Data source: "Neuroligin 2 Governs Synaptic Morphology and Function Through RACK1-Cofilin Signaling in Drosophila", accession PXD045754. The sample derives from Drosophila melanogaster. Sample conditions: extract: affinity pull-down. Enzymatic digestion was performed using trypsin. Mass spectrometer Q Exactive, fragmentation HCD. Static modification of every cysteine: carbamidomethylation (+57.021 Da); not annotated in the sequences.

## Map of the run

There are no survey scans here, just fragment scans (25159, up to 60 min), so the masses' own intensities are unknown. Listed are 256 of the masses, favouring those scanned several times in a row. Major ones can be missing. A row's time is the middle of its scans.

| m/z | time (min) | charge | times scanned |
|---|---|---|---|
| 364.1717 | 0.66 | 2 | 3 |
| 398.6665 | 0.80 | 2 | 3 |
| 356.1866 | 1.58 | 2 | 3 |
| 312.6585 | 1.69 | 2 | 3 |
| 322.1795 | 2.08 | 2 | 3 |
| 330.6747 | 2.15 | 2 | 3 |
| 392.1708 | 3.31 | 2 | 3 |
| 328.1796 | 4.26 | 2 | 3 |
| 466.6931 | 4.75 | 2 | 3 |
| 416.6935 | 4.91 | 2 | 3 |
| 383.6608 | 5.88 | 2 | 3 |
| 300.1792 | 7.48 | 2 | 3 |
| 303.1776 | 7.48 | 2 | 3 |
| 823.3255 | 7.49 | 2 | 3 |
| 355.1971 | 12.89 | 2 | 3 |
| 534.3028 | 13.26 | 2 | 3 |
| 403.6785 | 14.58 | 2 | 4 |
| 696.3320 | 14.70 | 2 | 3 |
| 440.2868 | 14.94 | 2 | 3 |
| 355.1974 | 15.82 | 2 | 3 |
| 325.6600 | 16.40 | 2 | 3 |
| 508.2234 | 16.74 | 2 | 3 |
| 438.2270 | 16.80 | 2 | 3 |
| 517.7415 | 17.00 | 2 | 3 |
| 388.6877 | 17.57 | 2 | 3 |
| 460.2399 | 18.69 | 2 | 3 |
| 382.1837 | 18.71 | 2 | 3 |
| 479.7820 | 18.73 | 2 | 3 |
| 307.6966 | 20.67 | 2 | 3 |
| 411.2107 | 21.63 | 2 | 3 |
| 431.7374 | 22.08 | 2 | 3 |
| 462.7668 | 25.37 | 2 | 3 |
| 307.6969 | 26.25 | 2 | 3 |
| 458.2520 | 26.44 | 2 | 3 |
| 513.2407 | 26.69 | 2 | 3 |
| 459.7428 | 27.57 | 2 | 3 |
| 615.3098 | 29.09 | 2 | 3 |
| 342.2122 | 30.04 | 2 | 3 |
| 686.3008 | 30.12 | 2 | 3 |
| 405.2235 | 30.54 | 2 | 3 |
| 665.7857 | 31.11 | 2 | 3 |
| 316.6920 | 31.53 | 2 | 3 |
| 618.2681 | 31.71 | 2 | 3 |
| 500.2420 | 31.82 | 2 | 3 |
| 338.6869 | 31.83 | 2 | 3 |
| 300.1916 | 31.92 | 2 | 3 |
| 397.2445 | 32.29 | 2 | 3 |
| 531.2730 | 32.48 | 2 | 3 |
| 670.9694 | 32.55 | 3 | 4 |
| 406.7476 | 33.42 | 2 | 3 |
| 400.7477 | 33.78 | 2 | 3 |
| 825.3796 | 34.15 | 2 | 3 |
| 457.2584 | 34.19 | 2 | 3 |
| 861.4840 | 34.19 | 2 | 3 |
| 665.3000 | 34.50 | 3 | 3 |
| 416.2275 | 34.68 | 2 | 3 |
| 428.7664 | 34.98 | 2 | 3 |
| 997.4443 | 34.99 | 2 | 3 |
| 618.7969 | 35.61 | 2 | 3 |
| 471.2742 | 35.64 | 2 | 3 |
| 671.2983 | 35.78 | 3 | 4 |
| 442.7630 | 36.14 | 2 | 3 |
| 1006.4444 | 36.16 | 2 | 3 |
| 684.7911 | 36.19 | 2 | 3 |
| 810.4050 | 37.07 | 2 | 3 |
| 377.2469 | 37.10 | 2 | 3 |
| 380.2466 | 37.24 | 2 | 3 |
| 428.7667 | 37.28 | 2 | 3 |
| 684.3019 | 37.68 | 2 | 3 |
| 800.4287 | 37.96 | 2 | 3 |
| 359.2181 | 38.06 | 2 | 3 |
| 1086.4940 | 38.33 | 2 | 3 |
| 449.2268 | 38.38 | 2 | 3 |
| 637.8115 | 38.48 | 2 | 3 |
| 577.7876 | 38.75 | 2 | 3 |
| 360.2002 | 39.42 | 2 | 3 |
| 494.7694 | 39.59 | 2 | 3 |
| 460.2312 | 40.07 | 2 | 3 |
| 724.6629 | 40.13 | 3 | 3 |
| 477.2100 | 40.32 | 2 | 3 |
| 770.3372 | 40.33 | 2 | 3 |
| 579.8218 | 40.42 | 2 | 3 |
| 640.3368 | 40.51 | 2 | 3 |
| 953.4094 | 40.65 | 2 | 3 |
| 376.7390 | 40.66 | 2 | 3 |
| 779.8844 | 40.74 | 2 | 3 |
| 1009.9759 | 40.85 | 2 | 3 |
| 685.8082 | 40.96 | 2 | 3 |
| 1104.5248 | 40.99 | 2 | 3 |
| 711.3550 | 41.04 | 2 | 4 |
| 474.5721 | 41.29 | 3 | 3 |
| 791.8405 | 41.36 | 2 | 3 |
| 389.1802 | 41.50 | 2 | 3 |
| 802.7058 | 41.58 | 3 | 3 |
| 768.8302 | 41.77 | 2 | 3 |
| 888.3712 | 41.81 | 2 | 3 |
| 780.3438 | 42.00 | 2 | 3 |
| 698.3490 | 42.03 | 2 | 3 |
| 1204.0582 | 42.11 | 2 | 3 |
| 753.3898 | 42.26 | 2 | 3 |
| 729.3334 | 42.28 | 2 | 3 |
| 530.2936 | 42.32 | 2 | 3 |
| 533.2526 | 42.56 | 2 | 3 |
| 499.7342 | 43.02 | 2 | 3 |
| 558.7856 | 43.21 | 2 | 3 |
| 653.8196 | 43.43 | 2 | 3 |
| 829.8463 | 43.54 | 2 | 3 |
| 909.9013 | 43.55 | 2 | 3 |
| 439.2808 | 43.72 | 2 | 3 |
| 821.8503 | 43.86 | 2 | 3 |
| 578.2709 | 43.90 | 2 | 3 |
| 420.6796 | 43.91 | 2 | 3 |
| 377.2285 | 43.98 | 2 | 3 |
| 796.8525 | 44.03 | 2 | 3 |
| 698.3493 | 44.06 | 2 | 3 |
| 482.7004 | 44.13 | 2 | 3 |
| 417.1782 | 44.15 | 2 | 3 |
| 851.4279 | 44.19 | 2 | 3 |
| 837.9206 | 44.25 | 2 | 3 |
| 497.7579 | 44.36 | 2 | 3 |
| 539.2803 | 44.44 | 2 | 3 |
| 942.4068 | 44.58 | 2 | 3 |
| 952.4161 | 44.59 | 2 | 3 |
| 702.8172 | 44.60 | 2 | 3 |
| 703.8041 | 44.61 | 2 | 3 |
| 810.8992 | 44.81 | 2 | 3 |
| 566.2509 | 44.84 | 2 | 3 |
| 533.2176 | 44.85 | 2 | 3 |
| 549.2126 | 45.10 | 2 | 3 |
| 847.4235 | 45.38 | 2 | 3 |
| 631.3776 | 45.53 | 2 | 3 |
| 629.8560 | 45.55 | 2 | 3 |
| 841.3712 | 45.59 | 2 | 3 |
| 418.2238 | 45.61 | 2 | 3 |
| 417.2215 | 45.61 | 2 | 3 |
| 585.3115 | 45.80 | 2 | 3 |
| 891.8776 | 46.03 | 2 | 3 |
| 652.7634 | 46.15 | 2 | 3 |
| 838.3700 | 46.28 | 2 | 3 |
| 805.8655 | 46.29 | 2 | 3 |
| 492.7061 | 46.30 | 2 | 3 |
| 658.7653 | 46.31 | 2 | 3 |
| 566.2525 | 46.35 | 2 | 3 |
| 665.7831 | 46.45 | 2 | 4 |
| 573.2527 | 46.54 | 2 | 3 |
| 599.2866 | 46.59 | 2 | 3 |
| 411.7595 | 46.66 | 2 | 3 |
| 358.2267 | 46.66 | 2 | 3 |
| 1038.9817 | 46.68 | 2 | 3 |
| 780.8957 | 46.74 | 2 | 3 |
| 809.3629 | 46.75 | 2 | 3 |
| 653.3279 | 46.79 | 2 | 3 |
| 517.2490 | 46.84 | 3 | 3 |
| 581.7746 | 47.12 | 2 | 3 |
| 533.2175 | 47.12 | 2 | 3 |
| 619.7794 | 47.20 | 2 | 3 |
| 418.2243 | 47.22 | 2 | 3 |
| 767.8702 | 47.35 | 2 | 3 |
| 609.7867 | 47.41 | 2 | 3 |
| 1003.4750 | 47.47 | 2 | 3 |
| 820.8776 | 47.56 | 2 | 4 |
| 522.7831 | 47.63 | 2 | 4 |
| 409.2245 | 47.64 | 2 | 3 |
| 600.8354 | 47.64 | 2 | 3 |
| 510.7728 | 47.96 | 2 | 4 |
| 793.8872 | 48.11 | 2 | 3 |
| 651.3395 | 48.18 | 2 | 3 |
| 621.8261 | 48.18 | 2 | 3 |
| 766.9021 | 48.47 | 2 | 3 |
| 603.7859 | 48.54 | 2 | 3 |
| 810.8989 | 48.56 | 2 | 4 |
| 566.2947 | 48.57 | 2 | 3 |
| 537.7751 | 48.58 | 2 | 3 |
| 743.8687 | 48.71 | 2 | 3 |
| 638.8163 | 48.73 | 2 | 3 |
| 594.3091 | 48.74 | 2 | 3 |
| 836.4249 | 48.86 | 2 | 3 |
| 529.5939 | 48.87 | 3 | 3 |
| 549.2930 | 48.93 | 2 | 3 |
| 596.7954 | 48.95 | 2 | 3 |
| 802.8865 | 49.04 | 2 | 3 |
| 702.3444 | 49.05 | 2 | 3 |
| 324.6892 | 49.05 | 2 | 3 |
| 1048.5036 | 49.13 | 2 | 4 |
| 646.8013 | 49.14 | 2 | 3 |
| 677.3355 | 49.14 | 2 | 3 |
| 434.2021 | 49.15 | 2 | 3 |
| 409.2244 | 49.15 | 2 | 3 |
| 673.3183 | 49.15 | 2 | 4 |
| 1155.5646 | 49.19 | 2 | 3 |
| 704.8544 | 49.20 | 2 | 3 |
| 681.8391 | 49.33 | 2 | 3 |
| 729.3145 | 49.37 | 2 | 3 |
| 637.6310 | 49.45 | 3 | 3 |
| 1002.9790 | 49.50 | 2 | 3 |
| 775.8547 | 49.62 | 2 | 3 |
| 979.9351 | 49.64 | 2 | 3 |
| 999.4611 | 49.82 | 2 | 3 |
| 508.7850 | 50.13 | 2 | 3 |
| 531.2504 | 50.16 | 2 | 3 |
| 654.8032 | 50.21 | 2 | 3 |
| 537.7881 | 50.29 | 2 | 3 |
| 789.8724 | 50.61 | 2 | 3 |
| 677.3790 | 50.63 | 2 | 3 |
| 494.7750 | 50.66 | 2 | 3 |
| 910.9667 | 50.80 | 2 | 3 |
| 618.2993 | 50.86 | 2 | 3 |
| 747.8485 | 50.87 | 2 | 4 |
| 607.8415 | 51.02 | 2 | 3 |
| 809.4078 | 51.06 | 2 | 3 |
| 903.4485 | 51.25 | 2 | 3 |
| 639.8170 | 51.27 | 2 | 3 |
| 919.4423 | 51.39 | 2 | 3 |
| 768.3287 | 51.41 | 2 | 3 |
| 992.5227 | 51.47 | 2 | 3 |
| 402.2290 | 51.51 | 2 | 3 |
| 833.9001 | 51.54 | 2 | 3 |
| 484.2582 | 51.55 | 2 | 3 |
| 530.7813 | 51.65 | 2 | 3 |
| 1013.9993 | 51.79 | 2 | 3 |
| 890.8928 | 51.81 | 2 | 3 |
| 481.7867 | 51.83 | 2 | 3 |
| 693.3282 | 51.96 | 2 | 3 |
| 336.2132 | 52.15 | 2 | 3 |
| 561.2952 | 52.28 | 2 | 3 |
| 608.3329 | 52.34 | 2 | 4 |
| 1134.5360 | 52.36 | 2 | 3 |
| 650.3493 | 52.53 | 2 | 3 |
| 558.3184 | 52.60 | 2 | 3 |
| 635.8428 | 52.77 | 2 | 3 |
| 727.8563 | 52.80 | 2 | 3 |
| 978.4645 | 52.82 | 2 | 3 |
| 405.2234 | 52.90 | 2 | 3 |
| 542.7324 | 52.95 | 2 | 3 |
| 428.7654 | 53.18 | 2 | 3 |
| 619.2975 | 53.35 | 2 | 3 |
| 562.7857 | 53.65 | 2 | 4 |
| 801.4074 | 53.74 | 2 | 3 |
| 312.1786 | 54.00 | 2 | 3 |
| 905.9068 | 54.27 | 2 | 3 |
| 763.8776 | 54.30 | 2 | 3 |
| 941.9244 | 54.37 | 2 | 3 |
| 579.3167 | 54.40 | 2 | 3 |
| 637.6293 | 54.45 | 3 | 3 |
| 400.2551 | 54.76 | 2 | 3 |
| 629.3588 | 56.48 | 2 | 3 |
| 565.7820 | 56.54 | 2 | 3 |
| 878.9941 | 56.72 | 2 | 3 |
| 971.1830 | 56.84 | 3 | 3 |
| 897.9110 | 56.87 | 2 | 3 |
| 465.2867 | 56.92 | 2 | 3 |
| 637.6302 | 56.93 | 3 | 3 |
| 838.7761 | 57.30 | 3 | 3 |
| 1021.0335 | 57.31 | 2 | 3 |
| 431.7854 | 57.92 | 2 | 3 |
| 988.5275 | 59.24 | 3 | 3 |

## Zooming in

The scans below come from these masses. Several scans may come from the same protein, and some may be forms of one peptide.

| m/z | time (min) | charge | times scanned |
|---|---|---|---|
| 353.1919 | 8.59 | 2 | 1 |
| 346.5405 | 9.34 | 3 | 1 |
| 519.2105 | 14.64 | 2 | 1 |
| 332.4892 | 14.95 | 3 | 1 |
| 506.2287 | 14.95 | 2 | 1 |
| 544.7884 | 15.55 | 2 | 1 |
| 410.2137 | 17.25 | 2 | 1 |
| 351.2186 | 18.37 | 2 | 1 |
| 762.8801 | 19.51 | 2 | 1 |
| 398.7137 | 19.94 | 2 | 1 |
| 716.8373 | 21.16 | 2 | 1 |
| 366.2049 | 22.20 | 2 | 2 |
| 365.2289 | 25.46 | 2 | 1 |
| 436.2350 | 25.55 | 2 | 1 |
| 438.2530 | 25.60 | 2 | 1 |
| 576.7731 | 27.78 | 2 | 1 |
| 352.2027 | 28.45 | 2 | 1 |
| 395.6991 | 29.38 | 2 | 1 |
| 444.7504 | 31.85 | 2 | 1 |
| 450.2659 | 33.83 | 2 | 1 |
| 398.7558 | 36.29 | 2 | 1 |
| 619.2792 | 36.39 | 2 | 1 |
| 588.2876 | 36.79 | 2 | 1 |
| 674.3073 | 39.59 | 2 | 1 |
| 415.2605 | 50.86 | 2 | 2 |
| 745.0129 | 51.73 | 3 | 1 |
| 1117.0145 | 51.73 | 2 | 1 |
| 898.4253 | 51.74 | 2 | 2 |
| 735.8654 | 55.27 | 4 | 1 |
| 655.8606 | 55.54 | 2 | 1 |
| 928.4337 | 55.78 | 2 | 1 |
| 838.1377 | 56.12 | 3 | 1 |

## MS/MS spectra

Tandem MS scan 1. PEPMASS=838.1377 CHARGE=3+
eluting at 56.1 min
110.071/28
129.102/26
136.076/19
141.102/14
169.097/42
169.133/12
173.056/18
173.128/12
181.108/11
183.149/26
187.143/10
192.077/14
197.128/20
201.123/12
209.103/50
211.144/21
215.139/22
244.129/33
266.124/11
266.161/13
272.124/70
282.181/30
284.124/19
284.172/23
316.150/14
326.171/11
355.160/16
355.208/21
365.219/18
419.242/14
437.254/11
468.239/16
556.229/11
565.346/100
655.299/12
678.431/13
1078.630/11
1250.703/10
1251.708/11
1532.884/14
Annotated peaks:
284.172,y2 +HK
355.208,y3 +A
565.346,y5 +PI
678.431,y6 +I
1078.630,y10
1250.703,y12 +TA
173.056,b2 +DG
272.124,b3 +V
129.102,y1-H2O
266.161,y2-H2O
244.129,a3
282.181,internal APL
284.124,internal DAP
316.150,internal TVD
419.242,internal PIAH
110.071,imm(H)
1251.708,y12 13C
Match: DGVLTVDAPLPALTAGETLIPIAHK - high, 90%

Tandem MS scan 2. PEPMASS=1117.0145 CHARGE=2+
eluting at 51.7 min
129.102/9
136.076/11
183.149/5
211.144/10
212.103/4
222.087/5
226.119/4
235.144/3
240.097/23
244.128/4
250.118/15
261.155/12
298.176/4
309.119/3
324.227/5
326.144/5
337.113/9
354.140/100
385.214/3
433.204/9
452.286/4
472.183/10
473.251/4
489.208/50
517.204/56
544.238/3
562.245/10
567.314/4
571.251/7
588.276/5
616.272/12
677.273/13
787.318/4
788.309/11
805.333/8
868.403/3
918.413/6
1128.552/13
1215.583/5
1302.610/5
Annotated peaks:
261.155,y2 +NK
433.204,y4 +GD
562.245,y5 +E
677.273,y6 +D
805.333,y7 +Q
918.413,y8 +I
1128.552,y10 +PL
1215.583,y11 +S
1302.610,y12 +S
240.097,b2 +[Gln->pyro-Glu]-QQ
354.140,b3 +N
517.204,b4 +Y
616.272,b5 +V
129.102,y1-H2O
244.128,y2-NH3
544.238,y5-H2O
787.318,y7-H2O
788.309,y7-NH3
222.087,b2-H2O
337.113,b3-NH3
212.103,a2
326.144,a3
489.208,a4
588.276,a5
183.149,internal PL-CO
211.144,internal PL
298.176,internal SPL
324.227,internal PLI
452.286,internal PLIQ
567.314,internal PLIQD
136.076,imm(Y)
Match: [Gln->pyro-Glu]-QQNYVSDISSPLIQDEGDNK - very high, 99%

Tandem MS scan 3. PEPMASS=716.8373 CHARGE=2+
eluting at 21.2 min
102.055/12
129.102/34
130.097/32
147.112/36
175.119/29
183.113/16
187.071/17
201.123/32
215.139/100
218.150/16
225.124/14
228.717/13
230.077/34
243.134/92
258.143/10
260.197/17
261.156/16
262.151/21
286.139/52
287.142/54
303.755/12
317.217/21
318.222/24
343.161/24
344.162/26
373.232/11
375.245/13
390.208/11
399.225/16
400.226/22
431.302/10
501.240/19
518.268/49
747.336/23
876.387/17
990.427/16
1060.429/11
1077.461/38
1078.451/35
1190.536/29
Annotated peaks:
175.119,y1 +R
262.151,y2 +S
390.208,y3 +Q
518.268,y4 +Q
747.336,y6 +ND
876.387,y7 +E
990.427,y8 +N
1077.461,y9 +S
1190.536,y10 +L
243.134,b2 +IE
501.240,y4-NH3
1060.429,y9-NH3
225.124,b2-H2O
215.139,a2
183.113,internal LS-H2O
201.123,internal LS
230.077,internal ND
102.055,imm(E)
Match: IELSNENDQQSR - very high, 99%

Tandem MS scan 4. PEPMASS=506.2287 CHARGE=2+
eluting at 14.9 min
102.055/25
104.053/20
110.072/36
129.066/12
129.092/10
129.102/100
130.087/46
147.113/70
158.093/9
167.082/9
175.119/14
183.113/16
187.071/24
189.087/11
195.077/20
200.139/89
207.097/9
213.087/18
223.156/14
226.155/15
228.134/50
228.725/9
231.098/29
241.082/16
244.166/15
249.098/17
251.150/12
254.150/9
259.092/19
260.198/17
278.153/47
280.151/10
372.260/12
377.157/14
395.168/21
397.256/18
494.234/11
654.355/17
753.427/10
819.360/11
Annotated peaks:
147.113,y1 +K
494.234,y4 +EM[Oxidation]A
129.102,y1-H2O
130.087,y1-NH3
200.139,y2-H2O
819.360,y7-CH4SO
102.055,imm(E)
104.053,imm(M)
Match: KMEEEM[Oxidation]AK - moderate, 75%; KM[Oxidation]EEEMAK - very low, 15%
The site of the modification is ambiguous.

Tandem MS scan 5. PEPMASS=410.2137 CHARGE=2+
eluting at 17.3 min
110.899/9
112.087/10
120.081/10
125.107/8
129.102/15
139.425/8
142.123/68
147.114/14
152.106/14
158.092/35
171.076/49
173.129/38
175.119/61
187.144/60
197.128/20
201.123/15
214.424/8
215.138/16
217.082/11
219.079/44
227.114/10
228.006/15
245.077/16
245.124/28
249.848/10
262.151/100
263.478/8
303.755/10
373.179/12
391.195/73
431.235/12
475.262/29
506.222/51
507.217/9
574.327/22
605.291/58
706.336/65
Annotated peaks:
175.119,y1 +R
262.151,y2 +S
391.195,y3 +E
506.222,y4 +D
605.291,y5 +V
706.336,y6 +T
215.138,b2 +IT
158.092,y1-NH3
245.124,y2-NH3
373.179,y3-H2O
197.128,b2-H2O
187.144,a2
173.129,internal TV-CO
201.123,internal TV
217.082,internal ES
245.077,internal DE
112.087,imm(R-NH3)
Match: ITVDESR - very high, 99%

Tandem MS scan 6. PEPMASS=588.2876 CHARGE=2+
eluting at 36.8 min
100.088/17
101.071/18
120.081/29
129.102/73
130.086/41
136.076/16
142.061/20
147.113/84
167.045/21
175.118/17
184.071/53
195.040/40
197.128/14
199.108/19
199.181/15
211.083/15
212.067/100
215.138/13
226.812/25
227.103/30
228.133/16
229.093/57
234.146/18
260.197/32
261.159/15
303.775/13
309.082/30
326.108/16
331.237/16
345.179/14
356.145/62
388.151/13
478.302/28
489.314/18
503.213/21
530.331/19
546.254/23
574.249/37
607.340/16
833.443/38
Annotated peaks:
147.113,y1 +K
260.197,y2 +I
331.237,y3 +A
478.302,y4 +F
607.340,y5 +E
833.443,y7 +PE
229.093,b2 +NN
129.102,y1-H2O
130.086,y1-NH3
211.083,b2-H2O
212.067,b2-NH3
326.108,b3-NH3
199.108,internal PE-CO
227.103,internal PE
356.145,internal PEE
503.213,internal PEEF
574.249,internal PEEFA
120.081,imm(F)
Match: NNNPEEFAIK - very high, 99%

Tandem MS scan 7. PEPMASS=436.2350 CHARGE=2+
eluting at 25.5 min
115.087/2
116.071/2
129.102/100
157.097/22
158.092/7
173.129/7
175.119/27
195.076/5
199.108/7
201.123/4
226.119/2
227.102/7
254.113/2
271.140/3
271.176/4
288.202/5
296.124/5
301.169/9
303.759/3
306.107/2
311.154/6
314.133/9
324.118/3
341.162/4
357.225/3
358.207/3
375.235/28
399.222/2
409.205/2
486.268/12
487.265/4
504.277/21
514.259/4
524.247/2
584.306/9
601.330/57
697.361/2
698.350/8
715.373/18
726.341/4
Annotated peaks:
175.119,y1 +R
288.202,y2 +I
375.235,y3 +S
504.277,y4 +E
601.330,y5 +P
301.169,y5^2
715.373,y6 +N
157.097,b2 +GV
271.140,b3 +N
158.092,y1-NH3
271.176,y2-NH3
357.225,y3-H2O
358.207,y3-NH3
486.268,y4-H2O
584.306,y5-NH3
698.350,y6-NH3
254.113,b3-NH3
129.102,a2
173.129,internal SI-CO
199.108,internal PE-CO
201.123,internal SI
227.102,internal PE
296.124,internal PES-H2O
314.133,internal PES
Match: GVNPESIR - very high, 99%

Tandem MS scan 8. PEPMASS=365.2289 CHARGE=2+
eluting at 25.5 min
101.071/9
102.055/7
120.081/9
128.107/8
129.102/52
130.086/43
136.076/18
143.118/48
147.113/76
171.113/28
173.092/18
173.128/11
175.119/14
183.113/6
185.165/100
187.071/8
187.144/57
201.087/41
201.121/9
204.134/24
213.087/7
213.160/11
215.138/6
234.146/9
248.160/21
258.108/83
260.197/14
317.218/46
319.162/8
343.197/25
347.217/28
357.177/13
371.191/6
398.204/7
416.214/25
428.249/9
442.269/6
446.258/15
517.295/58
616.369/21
Annotated peaks:
147.113,y1 +K
260.197,y2 +I
317.218,y3 +G
446.258,y4 +E
517.295,y5 +A
616.369,y6 +V
213.160,b2 +LV
129.102,y1-H2O
130.086,y1-NH3
428.249,y4-H2O
185.165,a2
258.108,internal AEG
357.177,internal VAEG
371.191,internal AEGI
102.055,imm(E)
Match: LVAEGIK - very high, 99%

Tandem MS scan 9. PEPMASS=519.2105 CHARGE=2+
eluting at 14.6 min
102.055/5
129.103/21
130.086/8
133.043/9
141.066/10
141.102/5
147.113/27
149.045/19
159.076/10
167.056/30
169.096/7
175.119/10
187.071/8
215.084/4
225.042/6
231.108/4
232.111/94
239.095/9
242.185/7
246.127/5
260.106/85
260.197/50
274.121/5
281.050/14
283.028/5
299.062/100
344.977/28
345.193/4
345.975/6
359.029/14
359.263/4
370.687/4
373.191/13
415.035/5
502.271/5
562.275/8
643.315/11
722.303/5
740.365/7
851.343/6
Annotated peaks:
175.119,y1 +R
562.275,y4 +CNL
722.303,y5 +C
851.343,y6 +E
187.071,b2 +GE
159.076,a2
102.055,imm(E)
133.043,imm(C(cam))
Match: GEECCNLR - high, 90%

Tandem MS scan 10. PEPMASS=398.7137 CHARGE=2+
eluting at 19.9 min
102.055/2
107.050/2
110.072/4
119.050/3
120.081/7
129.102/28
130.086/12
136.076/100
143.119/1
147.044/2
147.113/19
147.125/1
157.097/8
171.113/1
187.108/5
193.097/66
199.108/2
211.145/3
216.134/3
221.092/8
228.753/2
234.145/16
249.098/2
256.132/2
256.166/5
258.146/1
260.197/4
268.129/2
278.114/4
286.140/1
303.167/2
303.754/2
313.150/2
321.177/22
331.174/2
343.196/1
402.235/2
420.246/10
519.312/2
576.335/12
Annotated peaks:
147.113,y1 +K
234.145,y2 +S
321.177,y3 +S
420.246,y4 +V
519.312,y5 +V
576.335,y6 +G
221.092,b2 +GY
278.114,b3 +G
129.102,y1-H2O
130.086,y1-NH3
216.134,y2-H2O
303.167,y3-H2O
402.235,y4-H2O
193.097,a2
157.097,internal GV
187.108,internal VS
256.166,internal GVV
343.196,internal GVVS
136.076,imm(Y)
Match: GYGVVSSK - very high, 99%

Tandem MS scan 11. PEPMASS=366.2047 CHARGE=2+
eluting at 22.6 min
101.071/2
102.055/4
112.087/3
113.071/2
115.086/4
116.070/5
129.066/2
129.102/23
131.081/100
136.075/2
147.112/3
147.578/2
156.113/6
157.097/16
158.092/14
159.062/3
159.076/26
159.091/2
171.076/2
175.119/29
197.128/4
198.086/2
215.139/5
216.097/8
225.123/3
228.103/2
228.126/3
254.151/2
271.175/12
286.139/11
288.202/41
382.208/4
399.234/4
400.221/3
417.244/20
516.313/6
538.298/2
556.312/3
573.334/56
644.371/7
Annotated peaks:
175.119,y1 +R
288.202,y2 +L
417.244,y3 +E
516.313,y4 +V
573.334,y5 +G
644.371,y6 +A
159.076,b2 +SA
216.097,b3 +G
158.092,y1-NH3
271.175,y2-NH3
399.234,y3-H2O
400.221,y3-NH3
556.312,y5-NH3
198.086,b3-H2O
131.081,a2
101.071,internal AG-CO
129.066,internal AG
129.102,internal GV-CO
157.097,internal GV
286.139,internal GVE
102.055,imm(E)
112.087,imm(R-NH3)
Match: SAGVELR - very high, 99%

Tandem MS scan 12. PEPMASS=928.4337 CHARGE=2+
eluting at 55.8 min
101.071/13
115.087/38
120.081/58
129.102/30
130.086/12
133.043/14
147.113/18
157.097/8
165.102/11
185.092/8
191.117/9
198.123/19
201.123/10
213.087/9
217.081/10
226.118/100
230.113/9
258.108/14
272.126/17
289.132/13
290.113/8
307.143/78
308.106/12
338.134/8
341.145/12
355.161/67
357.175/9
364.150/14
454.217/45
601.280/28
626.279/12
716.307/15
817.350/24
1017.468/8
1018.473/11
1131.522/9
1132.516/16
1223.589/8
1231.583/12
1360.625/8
Annotated peaks:
147.113,y1 +K
307.143,y2 +C
454.217,y3 +F
601.280,y4 +F
716.307,y5 +D
817.350,y6 +T
1017.468,y8 +SI
1131.522,y9 +N
157.097,b2 +VG
272.126,b3 +D
626.279,b6 +PQE
130.086,y1-NH3
289.132,y2-H2O
290.113,y2-NH3
129.102,a2
185.092,internal DP-CO
198.123,internal PQ-CO
201.123,internal SI
213.087,internal DP
217.081,internal TD
226.118,internal PQ
230.113,internal QE-CO
258.108,internal QE
308.106,internal FC
341.145,internal DPQ
355.161,internal PQE
357.175,internal QEV
364.150,internal TDF
101.071,imm(Q)
120.081,imm(F)
133.043,imm(C(cam))
Match: VGDPQEVNSITDFFCK - very high, 99%

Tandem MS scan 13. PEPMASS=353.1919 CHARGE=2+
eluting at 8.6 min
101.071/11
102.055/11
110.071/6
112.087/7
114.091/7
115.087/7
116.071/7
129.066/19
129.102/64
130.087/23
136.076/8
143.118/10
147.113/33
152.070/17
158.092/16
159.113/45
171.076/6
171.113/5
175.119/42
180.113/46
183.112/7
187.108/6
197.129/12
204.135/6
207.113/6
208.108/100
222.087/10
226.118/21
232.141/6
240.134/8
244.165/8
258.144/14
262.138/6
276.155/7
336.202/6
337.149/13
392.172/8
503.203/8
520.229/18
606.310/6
Annotated peaks:
147.113,y1 +K
276.155,y2 +E
606.310,y6
171.113,b2 +VA
129.102,y1-H2O
130.087,y1-NH3
258.144,y2-H2O
143.118,a2
102.055,imm(E)
Match: VAATSEK - high, 90%

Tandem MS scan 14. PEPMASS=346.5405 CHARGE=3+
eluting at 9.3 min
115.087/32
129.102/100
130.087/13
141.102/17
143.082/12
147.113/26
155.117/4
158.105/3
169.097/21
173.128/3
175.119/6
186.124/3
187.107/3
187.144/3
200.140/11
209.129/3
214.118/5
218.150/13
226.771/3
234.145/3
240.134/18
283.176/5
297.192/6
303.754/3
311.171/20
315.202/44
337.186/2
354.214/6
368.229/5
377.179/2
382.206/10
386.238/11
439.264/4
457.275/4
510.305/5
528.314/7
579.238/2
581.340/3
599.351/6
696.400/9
Annotated peaks:
147.113,y1 +K
218.150,y2 +A
315.202,y3 +P
158.105,y3^2
386.238,y4 +A
457.275,y5 +A
528.314,y6 +A
599.351,y7 +A
696.400,y8 +P
143.082,b2 +AA
214.118,b3 +A
439.264,b5 +KP
510.305,b6 +A
581.340,b7 +A
129.102,y1-H2O
130.087,y1-NH3
200.140,y2-H2O
297.192,y3-H2O
368.229,y4-H2O
115.087,a2
186.124,a3
141.102,internal PA-CO
169.097,internal PA
240.134,internal PAA
311.171,internal PAAA
382.206,internal PAAAA
Match: AAAKPAAAAPAK - very high, 99%

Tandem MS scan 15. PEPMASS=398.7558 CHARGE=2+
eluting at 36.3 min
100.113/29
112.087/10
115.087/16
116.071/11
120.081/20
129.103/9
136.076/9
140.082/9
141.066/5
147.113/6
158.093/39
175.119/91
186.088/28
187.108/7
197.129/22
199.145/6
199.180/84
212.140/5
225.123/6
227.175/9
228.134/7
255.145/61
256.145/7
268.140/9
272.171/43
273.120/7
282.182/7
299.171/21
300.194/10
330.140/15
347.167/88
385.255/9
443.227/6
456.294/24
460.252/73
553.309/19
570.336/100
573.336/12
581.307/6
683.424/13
Annotated peaks:
175.119,y1 +R
272.171,y2 +P
385.255,y3 +I
456.294,y4 +A
570.336,y5 +N
683.424,y6 +I
227.175,b2 +LI
158.093,y1-NH3
255.145,y2-NH3
553.309,y5-NH3
199.180,a2
186.088,internal NA
228.134,internal IN
282.182,internal AIP
299.171,internal INA
112.087,imm(R-NH3)
Match: LINAIPR - very high, 99%

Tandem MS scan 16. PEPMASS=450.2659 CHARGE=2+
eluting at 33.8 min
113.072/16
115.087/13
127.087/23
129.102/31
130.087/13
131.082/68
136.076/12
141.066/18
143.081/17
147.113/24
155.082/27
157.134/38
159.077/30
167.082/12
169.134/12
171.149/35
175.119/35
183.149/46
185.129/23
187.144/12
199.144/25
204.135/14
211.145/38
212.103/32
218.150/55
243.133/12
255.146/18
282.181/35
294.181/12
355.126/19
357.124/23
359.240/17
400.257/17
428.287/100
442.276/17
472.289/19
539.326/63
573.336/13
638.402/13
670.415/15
Annotated peaks:
147.113,y1 +K
218.150,y2 +A
428.287,y4 +PL
670.415,y6 +LE
159.077,b2 +AS
129.102,y1-H2O
130.087,y1-NH3
141.066,b2-H2O
212.103,b3-H2O
131.082,a2
282.181,internal PLA
Match: ASALEPLAK - very high, 99%

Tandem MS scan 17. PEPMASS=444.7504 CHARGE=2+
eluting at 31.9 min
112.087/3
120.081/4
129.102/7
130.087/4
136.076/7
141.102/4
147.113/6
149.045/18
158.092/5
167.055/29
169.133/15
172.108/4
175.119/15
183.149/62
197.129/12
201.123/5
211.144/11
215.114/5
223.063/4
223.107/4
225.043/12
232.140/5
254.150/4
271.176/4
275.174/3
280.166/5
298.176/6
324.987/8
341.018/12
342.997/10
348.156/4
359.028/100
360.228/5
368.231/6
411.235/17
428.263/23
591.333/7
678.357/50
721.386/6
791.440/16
Annotated peaks:
175.119,y1 +R
232.140,y2 +G
428.263,y4 +PV
678.357,y6 +SY
791.440,y7 +I
211.144,b2 +PI
298.176,b3 +S
158.092,y1-NH3
215.114,y2-NH3
411.235,y4-NH3
280.166,b3-H2O
183.149,a2
169.133,internal PV-CO
197.129,internal PV
201.123,internal IS
254.150,internal PVG
348.156,internal SYP
112.087,imm(R-NH3)
136.076,imm(Y)
Match: PISYPVGR - very high, 99%

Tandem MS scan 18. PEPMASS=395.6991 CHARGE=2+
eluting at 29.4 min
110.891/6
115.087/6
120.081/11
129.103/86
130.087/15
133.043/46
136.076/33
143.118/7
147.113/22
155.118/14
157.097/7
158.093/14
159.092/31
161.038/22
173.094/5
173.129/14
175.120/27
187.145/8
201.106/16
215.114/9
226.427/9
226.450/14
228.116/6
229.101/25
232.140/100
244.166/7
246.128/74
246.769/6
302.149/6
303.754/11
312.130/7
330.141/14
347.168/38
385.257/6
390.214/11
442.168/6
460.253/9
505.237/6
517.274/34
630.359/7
Annotated peaks:
175.120,y1 +R
232.140,y2 +G
347.168,y3 +N[Deamidated]
460.253,y4 +L
517.274,y5 +G
630.359,y6 +L
158.093,y1-NH3
215.114,y2-NH3
330.141,y3-NH3
133.043,a1
246.128,a2
Match: CLGLN[Deamidated]GR - very high, 99%

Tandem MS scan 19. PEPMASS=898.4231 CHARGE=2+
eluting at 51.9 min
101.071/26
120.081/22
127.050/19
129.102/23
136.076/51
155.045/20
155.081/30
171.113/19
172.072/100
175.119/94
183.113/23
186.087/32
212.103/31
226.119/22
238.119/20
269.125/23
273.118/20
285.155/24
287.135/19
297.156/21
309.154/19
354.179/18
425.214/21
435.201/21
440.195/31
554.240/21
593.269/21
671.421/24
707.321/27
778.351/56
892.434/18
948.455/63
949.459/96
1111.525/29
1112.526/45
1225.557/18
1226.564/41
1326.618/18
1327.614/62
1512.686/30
Annotated peaks:
175.119,y1 +R
435.201,y3 +ME
593.269,y5 +SA
707.321,y6 +N
778.351,y7 +A
948.455,y9 +GL
1111.525,y10 +Y
1225.557,y11 +N
1326.618,y12 +T
172.072,b2 +GN
285.155,b3 +I
287.135,y2-NH3
155.045,b2-NH3
171.113,internal IG
186.087,internal GQ
273.118,internal ANS
101.071,imm(Q)
136.076,imm(Y)
Match: GNIGQTNYGLANSAMER - very high, 99%

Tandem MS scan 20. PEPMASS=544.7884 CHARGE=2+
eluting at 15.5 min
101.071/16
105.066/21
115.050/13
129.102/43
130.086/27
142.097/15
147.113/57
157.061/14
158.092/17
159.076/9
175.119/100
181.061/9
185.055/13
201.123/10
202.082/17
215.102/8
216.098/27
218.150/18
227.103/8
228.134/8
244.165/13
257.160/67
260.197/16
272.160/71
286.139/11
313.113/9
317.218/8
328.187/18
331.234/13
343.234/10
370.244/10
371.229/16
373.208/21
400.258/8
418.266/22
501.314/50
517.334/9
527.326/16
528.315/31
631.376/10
Annotated peaks:
147.113,y1 +K
260.197,y2 +I
418.266,y4 +GT
517.334,y5 +V
631.376,y6 +N
202.082,b2 +SN
129.102,y1-H2O
130.086,y1-NH3
343.234,y3-H2O
400.258,y4-H2O
185.055,b2-NH3
313.113,b3-NH3
272.160,internal GTI
371.229,internal VGTI
101.071,imm(Q)
Match: SNQQNVGTIK - very high, 99%

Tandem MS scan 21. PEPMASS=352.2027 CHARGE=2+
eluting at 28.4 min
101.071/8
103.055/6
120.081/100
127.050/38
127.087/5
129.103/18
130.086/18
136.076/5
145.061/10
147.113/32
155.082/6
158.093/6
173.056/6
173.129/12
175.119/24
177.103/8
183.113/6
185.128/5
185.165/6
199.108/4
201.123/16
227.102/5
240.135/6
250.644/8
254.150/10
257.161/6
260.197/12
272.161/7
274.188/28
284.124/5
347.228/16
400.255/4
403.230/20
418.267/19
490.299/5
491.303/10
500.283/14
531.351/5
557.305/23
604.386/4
Annotated peaks:
147.113,y1 +K
260.197,y2 +L
347.228,y3 +S
418.267,y4 +A
531.351,y5 +L
173.056,b2 +GD
129.103,y1-H2O
130.086,y1-NH3
400.255,y4-H2O
201.123,y4-NH3^2
145.061,a2
254.150,internal LAS-H2O
272.161,internal LAS
Match: GDLASLK - high, 90%

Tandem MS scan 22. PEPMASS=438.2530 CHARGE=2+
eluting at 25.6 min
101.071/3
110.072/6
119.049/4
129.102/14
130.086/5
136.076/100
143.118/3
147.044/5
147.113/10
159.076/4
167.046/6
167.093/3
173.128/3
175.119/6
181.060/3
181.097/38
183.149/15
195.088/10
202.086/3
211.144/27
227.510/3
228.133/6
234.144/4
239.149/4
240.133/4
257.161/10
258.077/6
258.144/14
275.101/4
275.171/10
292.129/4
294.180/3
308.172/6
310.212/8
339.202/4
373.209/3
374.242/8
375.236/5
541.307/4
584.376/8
Annotated peaks:
147.113,y1 +K
275.171,y2 +Q
374.242,y3 +V
584.376,y5 +PL
292.129,b2 +YQ
129.102,y1-H2O
130.086,y1-NH3
257.161,y2-H2O
258.144,y2-NH3
275.101,b2-NH3
183.149,internal PL-CO
211.144,internal PL
228.133,internal VQ
310.212,internal PLV
339.202,internal QPL
101.071,imm(Q)
136.076,imm(Y)
Match: YQPLVQK - high, 95%

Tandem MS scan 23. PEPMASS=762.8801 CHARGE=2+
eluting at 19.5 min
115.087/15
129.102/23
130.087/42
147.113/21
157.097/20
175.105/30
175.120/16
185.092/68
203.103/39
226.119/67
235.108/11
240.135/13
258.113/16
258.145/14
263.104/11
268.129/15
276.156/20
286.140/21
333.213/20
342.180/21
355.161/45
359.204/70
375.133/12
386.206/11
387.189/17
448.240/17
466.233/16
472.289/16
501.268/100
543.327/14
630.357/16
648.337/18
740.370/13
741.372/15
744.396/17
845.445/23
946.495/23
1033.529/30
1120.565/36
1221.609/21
Annotated peaks:
175.120,y1 +R
359.204,y3 +PS
472.289,y4 +L
543.327,y5 +A
630.357,y6 +S
744.396,y7 +N
845.445,y8 +T
946.495,y9 +T
1033.529,y10 +S
1120.565,y11 +S
1221.609,y12 +T
203.103,b2 +TT
342.180,y3-NH3
185.092,b2-H2O
286.140,b3-H2O
387.189,b4-H2O
175.105,a2
276.156,a3
386.206,internal NSAL
Match: TTTTSSTTNSALPSR - very high, 99%

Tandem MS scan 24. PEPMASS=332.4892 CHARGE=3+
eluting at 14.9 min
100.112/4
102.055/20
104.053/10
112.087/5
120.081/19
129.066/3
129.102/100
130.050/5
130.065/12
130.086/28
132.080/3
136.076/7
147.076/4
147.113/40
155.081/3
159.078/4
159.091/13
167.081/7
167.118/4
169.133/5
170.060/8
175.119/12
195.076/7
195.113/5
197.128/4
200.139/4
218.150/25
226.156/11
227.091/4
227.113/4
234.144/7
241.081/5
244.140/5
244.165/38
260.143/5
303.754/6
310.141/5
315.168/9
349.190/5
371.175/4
Annotated peaks:
147.113,y1 +K
218.150,y2 +A
349.190,y3 +M
260.143,b2 +KM
129.102,y1-H2O
130.086,y1-NH3
200.139,y2-H2O
371.175,b3-H2O
102.055,imm(E)
104.053,imm(M)
Match: KMEEEMAK - high, 95%

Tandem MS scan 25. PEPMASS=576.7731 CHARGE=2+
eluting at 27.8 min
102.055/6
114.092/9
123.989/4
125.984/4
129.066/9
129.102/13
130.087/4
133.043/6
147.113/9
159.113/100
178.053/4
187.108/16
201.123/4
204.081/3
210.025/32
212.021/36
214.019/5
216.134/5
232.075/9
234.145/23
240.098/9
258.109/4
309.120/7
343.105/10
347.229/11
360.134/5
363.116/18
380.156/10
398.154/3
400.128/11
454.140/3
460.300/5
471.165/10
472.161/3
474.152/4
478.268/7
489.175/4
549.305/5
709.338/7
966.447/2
Annotated peaks:
147.113,y1 +K
234.145,y2 +S
347.229,y3 +I
478.268,y4 +M
549.305,y5 +A
709.338,y6 +C
966.447,y8 +EQ
187.108,b2 +SV
129.102,y1-H2O
130.087,y1-NH3
216.134,y2-H2O
159.113,a2
201.123,internal IS
204.081,internal CA-CO
232.075,internal CA
240.098,internal EQ-H2O
258.109,internal EQ
360.134,internal QCA
363.116,internal CAM
489.175,internal EQCA
102.055,imm(E)
133.043,imm(C(cam))
Match: SVEQCAMISK - very high, 99%

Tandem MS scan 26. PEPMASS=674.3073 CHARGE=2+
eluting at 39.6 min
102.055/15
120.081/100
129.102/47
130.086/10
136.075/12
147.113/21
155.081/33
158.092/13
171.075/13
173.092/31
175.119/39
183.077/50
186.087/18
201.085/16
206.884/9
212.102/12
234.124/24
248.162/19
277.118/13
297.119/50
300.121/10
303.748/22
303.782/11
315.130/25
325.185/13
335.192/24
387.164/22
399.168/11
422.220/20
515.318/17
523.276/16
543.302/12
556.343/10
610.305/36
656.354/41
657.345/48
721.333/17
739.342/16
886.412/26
Annotated peaks:
147.113,y1 +K
248.162,y2 +T
335.192,y3 +S
422.220,y4 +S
523.276,y5 +T
610.305,y6 +S
739.342,y7 +E
886.412,y8 +F
201.085,b2 +EA
315.130,b3 +N
129.102,y1-H2O
130.086,y1-NH3
721.333,y7-H2O
183.077,b2-H2O
297.119,b3-H2O
102.055,a1
173.092,a2
158.092,internal AN-CO
186.087,internal AN
277.118,internal FE
120.081,imm(F)
Match: EANFFESTSSTK - very high, 99%

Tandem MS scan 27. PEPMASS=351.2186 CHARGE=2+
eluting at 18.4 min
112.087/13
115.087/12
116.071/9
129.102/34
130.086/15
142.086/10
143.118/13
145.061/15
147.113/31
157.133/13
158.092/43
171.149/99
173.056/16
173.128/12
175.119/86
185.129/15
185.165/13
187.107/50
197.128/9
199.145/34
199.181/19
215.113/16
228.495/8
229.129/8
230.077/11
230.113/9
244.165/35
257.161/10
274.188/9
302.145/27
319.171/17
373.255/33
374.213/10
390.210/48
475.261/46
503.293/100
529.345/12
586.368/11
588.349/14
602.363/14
Annotated peaks:
175.119,y1 +R
319.171,y3 +SG
390.210,y4 +A
503.293,y5 +L
602.363,y6 +V
199.145,b2 +VV
158.092,y1-NH3
215.113,y2-NH3
302.145,y3-NH3
171.149,a2
145.061,internal SG
157.133,internal LA-CO
185.129,internal LA
112.087,imm(R-NH3)
Match: VVLASGR - high, 85%

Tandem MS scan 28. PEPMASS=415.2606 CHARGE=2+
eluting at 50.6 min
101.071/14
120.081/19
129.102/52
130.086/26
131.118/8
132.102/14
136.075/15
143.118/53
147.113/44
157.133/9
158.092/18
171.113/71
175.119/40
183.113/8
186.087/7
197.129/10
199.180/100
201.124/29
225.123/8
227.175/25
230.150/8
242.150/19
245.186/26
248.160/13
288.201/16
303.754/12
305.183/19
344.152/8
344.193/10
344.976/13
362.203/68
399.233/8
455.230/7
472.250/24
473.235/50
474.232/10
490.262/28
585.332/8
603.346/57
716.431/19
Annotated peaks:
147.113,y1 +K
248.160,y2 +T
305.183,y3 +G
362.203,y4 +G
490.262,y5 +Q
603.346,y6 +I
716.431,y7 +L
227.175,b2 +IL
129.102,y1-H2O
130.086,y1-NH3
230.150,y2-H2O
344.193,y4-H2O
472.250,y5-H2O
473.235,y5-NH3
585.332,y6-H2O
199.180,a2
158.092,internal QG-CO
186.087,internal QG
242.150,internal IQ
101.071,imm(Q)
Match: ILIQGGTK - very high, 99%

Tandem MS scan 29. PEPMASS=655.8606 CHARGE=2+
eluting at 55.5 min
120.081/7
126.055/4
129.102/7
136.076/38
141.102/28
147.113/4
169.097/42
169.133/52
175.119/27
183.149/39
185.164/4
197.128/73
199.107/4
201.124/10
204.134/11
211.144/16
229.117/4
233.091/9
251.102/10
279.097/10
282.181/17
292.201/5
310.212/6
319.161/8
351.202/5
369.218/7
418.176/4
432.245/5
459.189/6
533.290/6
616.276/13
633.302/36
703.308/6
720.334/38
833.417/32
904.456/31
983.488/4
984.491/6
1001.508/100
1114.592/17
Annotated peaks:
175.119,y1 +R
633.302,y5
720.334,y6 +S
833.417,y7 +L
904.456,y8 +A
1001.508,y9 +P
1114.592,y10 +L
197.128,b2 +VP
310.212,b3 +L
418.176,y3-NH3
616.276,y5-NH3
703.308,y6-NH3
292.201,b3-H2O
169.133,a2
141.102,internal PA-CO
169.097,internal PA
183.149,internal PL-CO
199.107,internal PT
201.124,internal LS
211.144,internal PL
282.181,internal LPA
459.189,internal PTME
Match: VPLPALSPTMER - very high, 99%

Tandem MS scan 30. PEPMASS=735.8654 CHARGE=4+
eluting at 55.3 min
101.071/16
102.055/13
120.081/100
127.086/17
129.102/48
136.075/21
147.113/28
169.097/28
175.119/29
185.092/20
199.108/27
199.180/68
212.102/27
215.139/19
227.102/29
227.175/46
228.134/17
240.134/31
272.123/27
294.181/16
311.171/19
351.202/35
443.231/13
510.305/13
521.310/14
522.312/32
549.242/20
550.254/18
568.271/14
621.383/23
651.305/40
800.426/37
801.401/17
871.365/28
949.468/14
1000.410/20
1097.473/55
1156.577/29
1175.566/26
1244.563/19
Annotated peaks:
175.119,y1 +R
550.254,y6
651.305,y7 +T
949.468,y10 +ANI
1175.566,y12 +PE
102.055,imm(E)
Match: AMDGGADVKPAAAAPAAAAGVPEANITSGGSSR with an M+2 precursor - low, 60%

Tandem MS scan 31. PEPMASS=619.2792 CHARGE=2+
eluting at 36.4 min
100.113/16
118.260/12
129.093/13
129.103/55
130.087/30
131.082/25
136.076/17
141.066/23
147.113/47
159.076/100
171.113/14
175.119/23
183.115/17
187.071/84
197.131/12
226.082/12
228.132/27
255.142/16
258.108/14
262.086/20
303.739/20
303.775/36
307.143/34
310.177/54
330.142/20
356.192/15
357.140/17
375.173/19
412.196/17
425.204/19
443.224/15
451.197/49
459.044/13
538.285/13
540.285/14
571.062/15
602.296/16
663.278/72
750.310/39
Annotated peaks:
147.113,y1 +K
307.143,y2 +C
451.197,y4 +GS
663.278,y6 +PD
750.310,y7 +S
228.132,b2 +LN
375.173,b3 +M[Oxidation]
129.103,y1-H2O
130.087,y1-NH3
357.140,internal SPDG
Match: LNM[Oxidation]LSPDGSCK - very high, 99%

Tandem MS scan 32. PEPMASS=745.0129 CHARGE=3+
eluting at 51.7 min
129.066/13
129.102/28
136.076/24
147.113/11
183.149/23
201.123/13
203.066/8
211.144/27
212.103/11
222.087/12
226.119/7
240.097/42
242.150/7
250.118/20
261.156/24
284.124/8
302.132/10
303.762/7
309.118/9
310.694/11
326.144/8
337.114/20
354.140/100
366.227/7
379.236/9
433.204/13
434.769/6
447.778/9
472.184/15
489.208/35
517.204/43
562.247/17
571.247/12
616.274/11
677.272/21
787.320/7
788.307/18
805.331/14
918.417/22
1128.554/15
The same neutral mass as scan 2, in a different charge state and at about the same time. Shared peaks include that scan's b5, y2, y4, y5, y6, y7, y8 and y10.
Annotated peaks:
147.113,y1 +K
261.156,y2 +N
433.204,y4 +GD
562.247,y5 +E
677.272,y6 +D
805.331,y7 +Q
918.417,y8 +I
1128.554,y10 +PL
240.097,b2 +[Gln->pyro-Glu]-QQ
354.140,b3 +N
517.204,b4 +Y
616.274,b5 +V
129.102,y1-H2O
787.320,y7-H2O
788.307,y7-NH3
222.087,b2-H2O
337.114,b3-NH3
212.103,a2
326.144,a3
489.208,a4
183.149,internal PL-CO
201.123,internal IS
203.066,internal SD
211.144,internal PL
242.150,internal IQ
136.076,imm(Y)
Match: [Gln->pyro-Glu]-QQNYVSDISSPLIQDEGDNK - very high, 99%

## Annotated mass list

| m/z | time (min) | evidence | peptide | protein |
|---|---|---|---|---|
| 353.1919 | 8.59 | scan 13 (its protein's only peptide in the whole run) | VAATSEK | Uncharacterized protein, isoform F (M9NF03) (rests on one peptide) |
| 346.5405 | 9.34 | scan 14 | AAAKPAAAAPAK | Dlat |
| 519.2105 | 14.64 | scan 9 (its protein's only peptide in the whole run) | GEECCNLR | IP20607p (B3DNG2) (rests on one peptide) |
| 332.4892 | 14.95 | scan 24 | KMEEEMAK | HspB8 |
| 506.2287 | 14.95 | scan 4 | KMEEEM[Oxidation]AK (site uncertain) | HspB8 |
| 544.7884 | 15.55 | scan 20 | SNQQNVGTIK | RnrL |
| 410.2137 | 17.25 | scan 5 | ITVDESR | Taldo |
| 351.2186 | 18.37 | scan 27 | VVLASGR | FASN1 |
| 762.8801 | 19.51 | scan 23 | TTTTSSTTNSALPSR | HspB8 |
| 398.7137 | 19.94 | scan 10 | GYGVVSSK | FASN1 |
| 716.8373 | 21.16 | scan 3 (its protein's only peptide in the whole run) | IELSNENDQQSR | eIF4B (rests on one peptide) |
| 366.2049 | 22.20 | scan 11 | SAGVELR | FASN1 |
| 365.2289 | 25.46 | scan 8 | LVAEGIK | FASN1 |
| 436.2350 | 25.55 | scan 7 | GVNPESIR | HspB8 |
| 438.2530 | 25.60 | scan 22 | YQPLVQK | Taldo |
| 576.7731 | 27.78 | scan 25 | SVEQCAMISK | RnrL |
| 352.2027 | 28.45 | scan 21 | GDLASLK | FASN1 |
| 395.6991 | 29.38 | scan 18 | CLGLN[Deamidated]GR | FASN1 |
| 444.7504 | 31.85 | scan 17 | PISYPVGR | FASN1 |
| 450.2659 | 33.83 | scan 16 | ASALEPLAK | FASN1 |
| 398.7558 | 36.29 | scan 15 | LINAIPR | FASN1 |
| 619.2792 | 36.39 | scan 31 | LNM[Oxidation]LSPDGSCK | FASN1 |
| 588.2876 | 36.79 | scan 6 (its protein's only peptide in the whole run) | NNNPEEFAIK | Snr1 (rests on one peptide) |
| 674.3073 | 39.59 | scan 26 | EANFFESTSSTK | HspB8 |
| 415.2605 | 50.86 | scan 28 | ILIQGGTK | Dlat |
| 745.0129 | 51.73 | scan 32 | [Gln->pyro-Glu]-QQNYVSDISSPLIQDEGDNK | HspB8 |
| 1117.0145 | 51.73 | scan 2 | [Gln->pyro-Glu]-QQNYVSDISSPLIQDEGDNK | HspB8 |
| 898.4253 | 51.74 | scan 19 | GNIGQTNYGLANSAMER | FASN1 |
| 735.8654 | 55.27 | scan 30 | AMDGGADVKPAAAAPAAAAGVPEANITSGGSSR with an M+2 precursor (uncertain) | FASN1, if the peptide is right |
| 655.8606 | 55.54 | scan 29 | VPLPALSPTMER | Dlat |
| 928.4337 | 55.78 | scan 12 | VGDPQEVNSITDFFCK | FASN1 |
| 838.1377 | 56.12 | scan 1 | DGVLTVDAPLPALTAGETLIPIAHK | HspB8 |

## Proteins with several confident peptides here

- Scans 1, 2, 4, 7, 23, 24, 26 and 32: 6 peptides of RE23625p (HspB8, Q8IQW5). These scans cover residues 36-43, 52-63, 65-79, 83-102, 155-162 and 168-192 of its 192 residues.
- Scans 5 and 22: 2 peptides of Probable transaldolase (Taldo, Q9W1G0). These scans cover residues 58-64 and 287-293 of its 331 residues.
- Scans 8, 10, 11, 12, 15, 16, 17, 18, 19, 21, 27 and 31: 12 peptides of Fatty acid synthase (FASN1, B7Z001). These scans cover residues 343-353, 439-454, 562-568, 608-615, 958-965, 1225-1231, 1567-1573, 1788-1794, 1842-1848, 1901-1907, 2056-2072 and 2297-2305 of its 2540 residues. Scan 30 may belong here too.
- Scans 14, 28 and 29: 3 peptides of dihydrolipoyllysine-residue acetyltransferase (Dlat, Q9VM14). These scans cover residues 83-94, 137-144 and 263-274 of its 512 residues.
- Scans 20 and 25: 2 peptides of Ribonucleoside-diphosphate reductase large subunit (RnrL, P48591). These scans cover residues 245-254 and 426-435 of its 812 residues.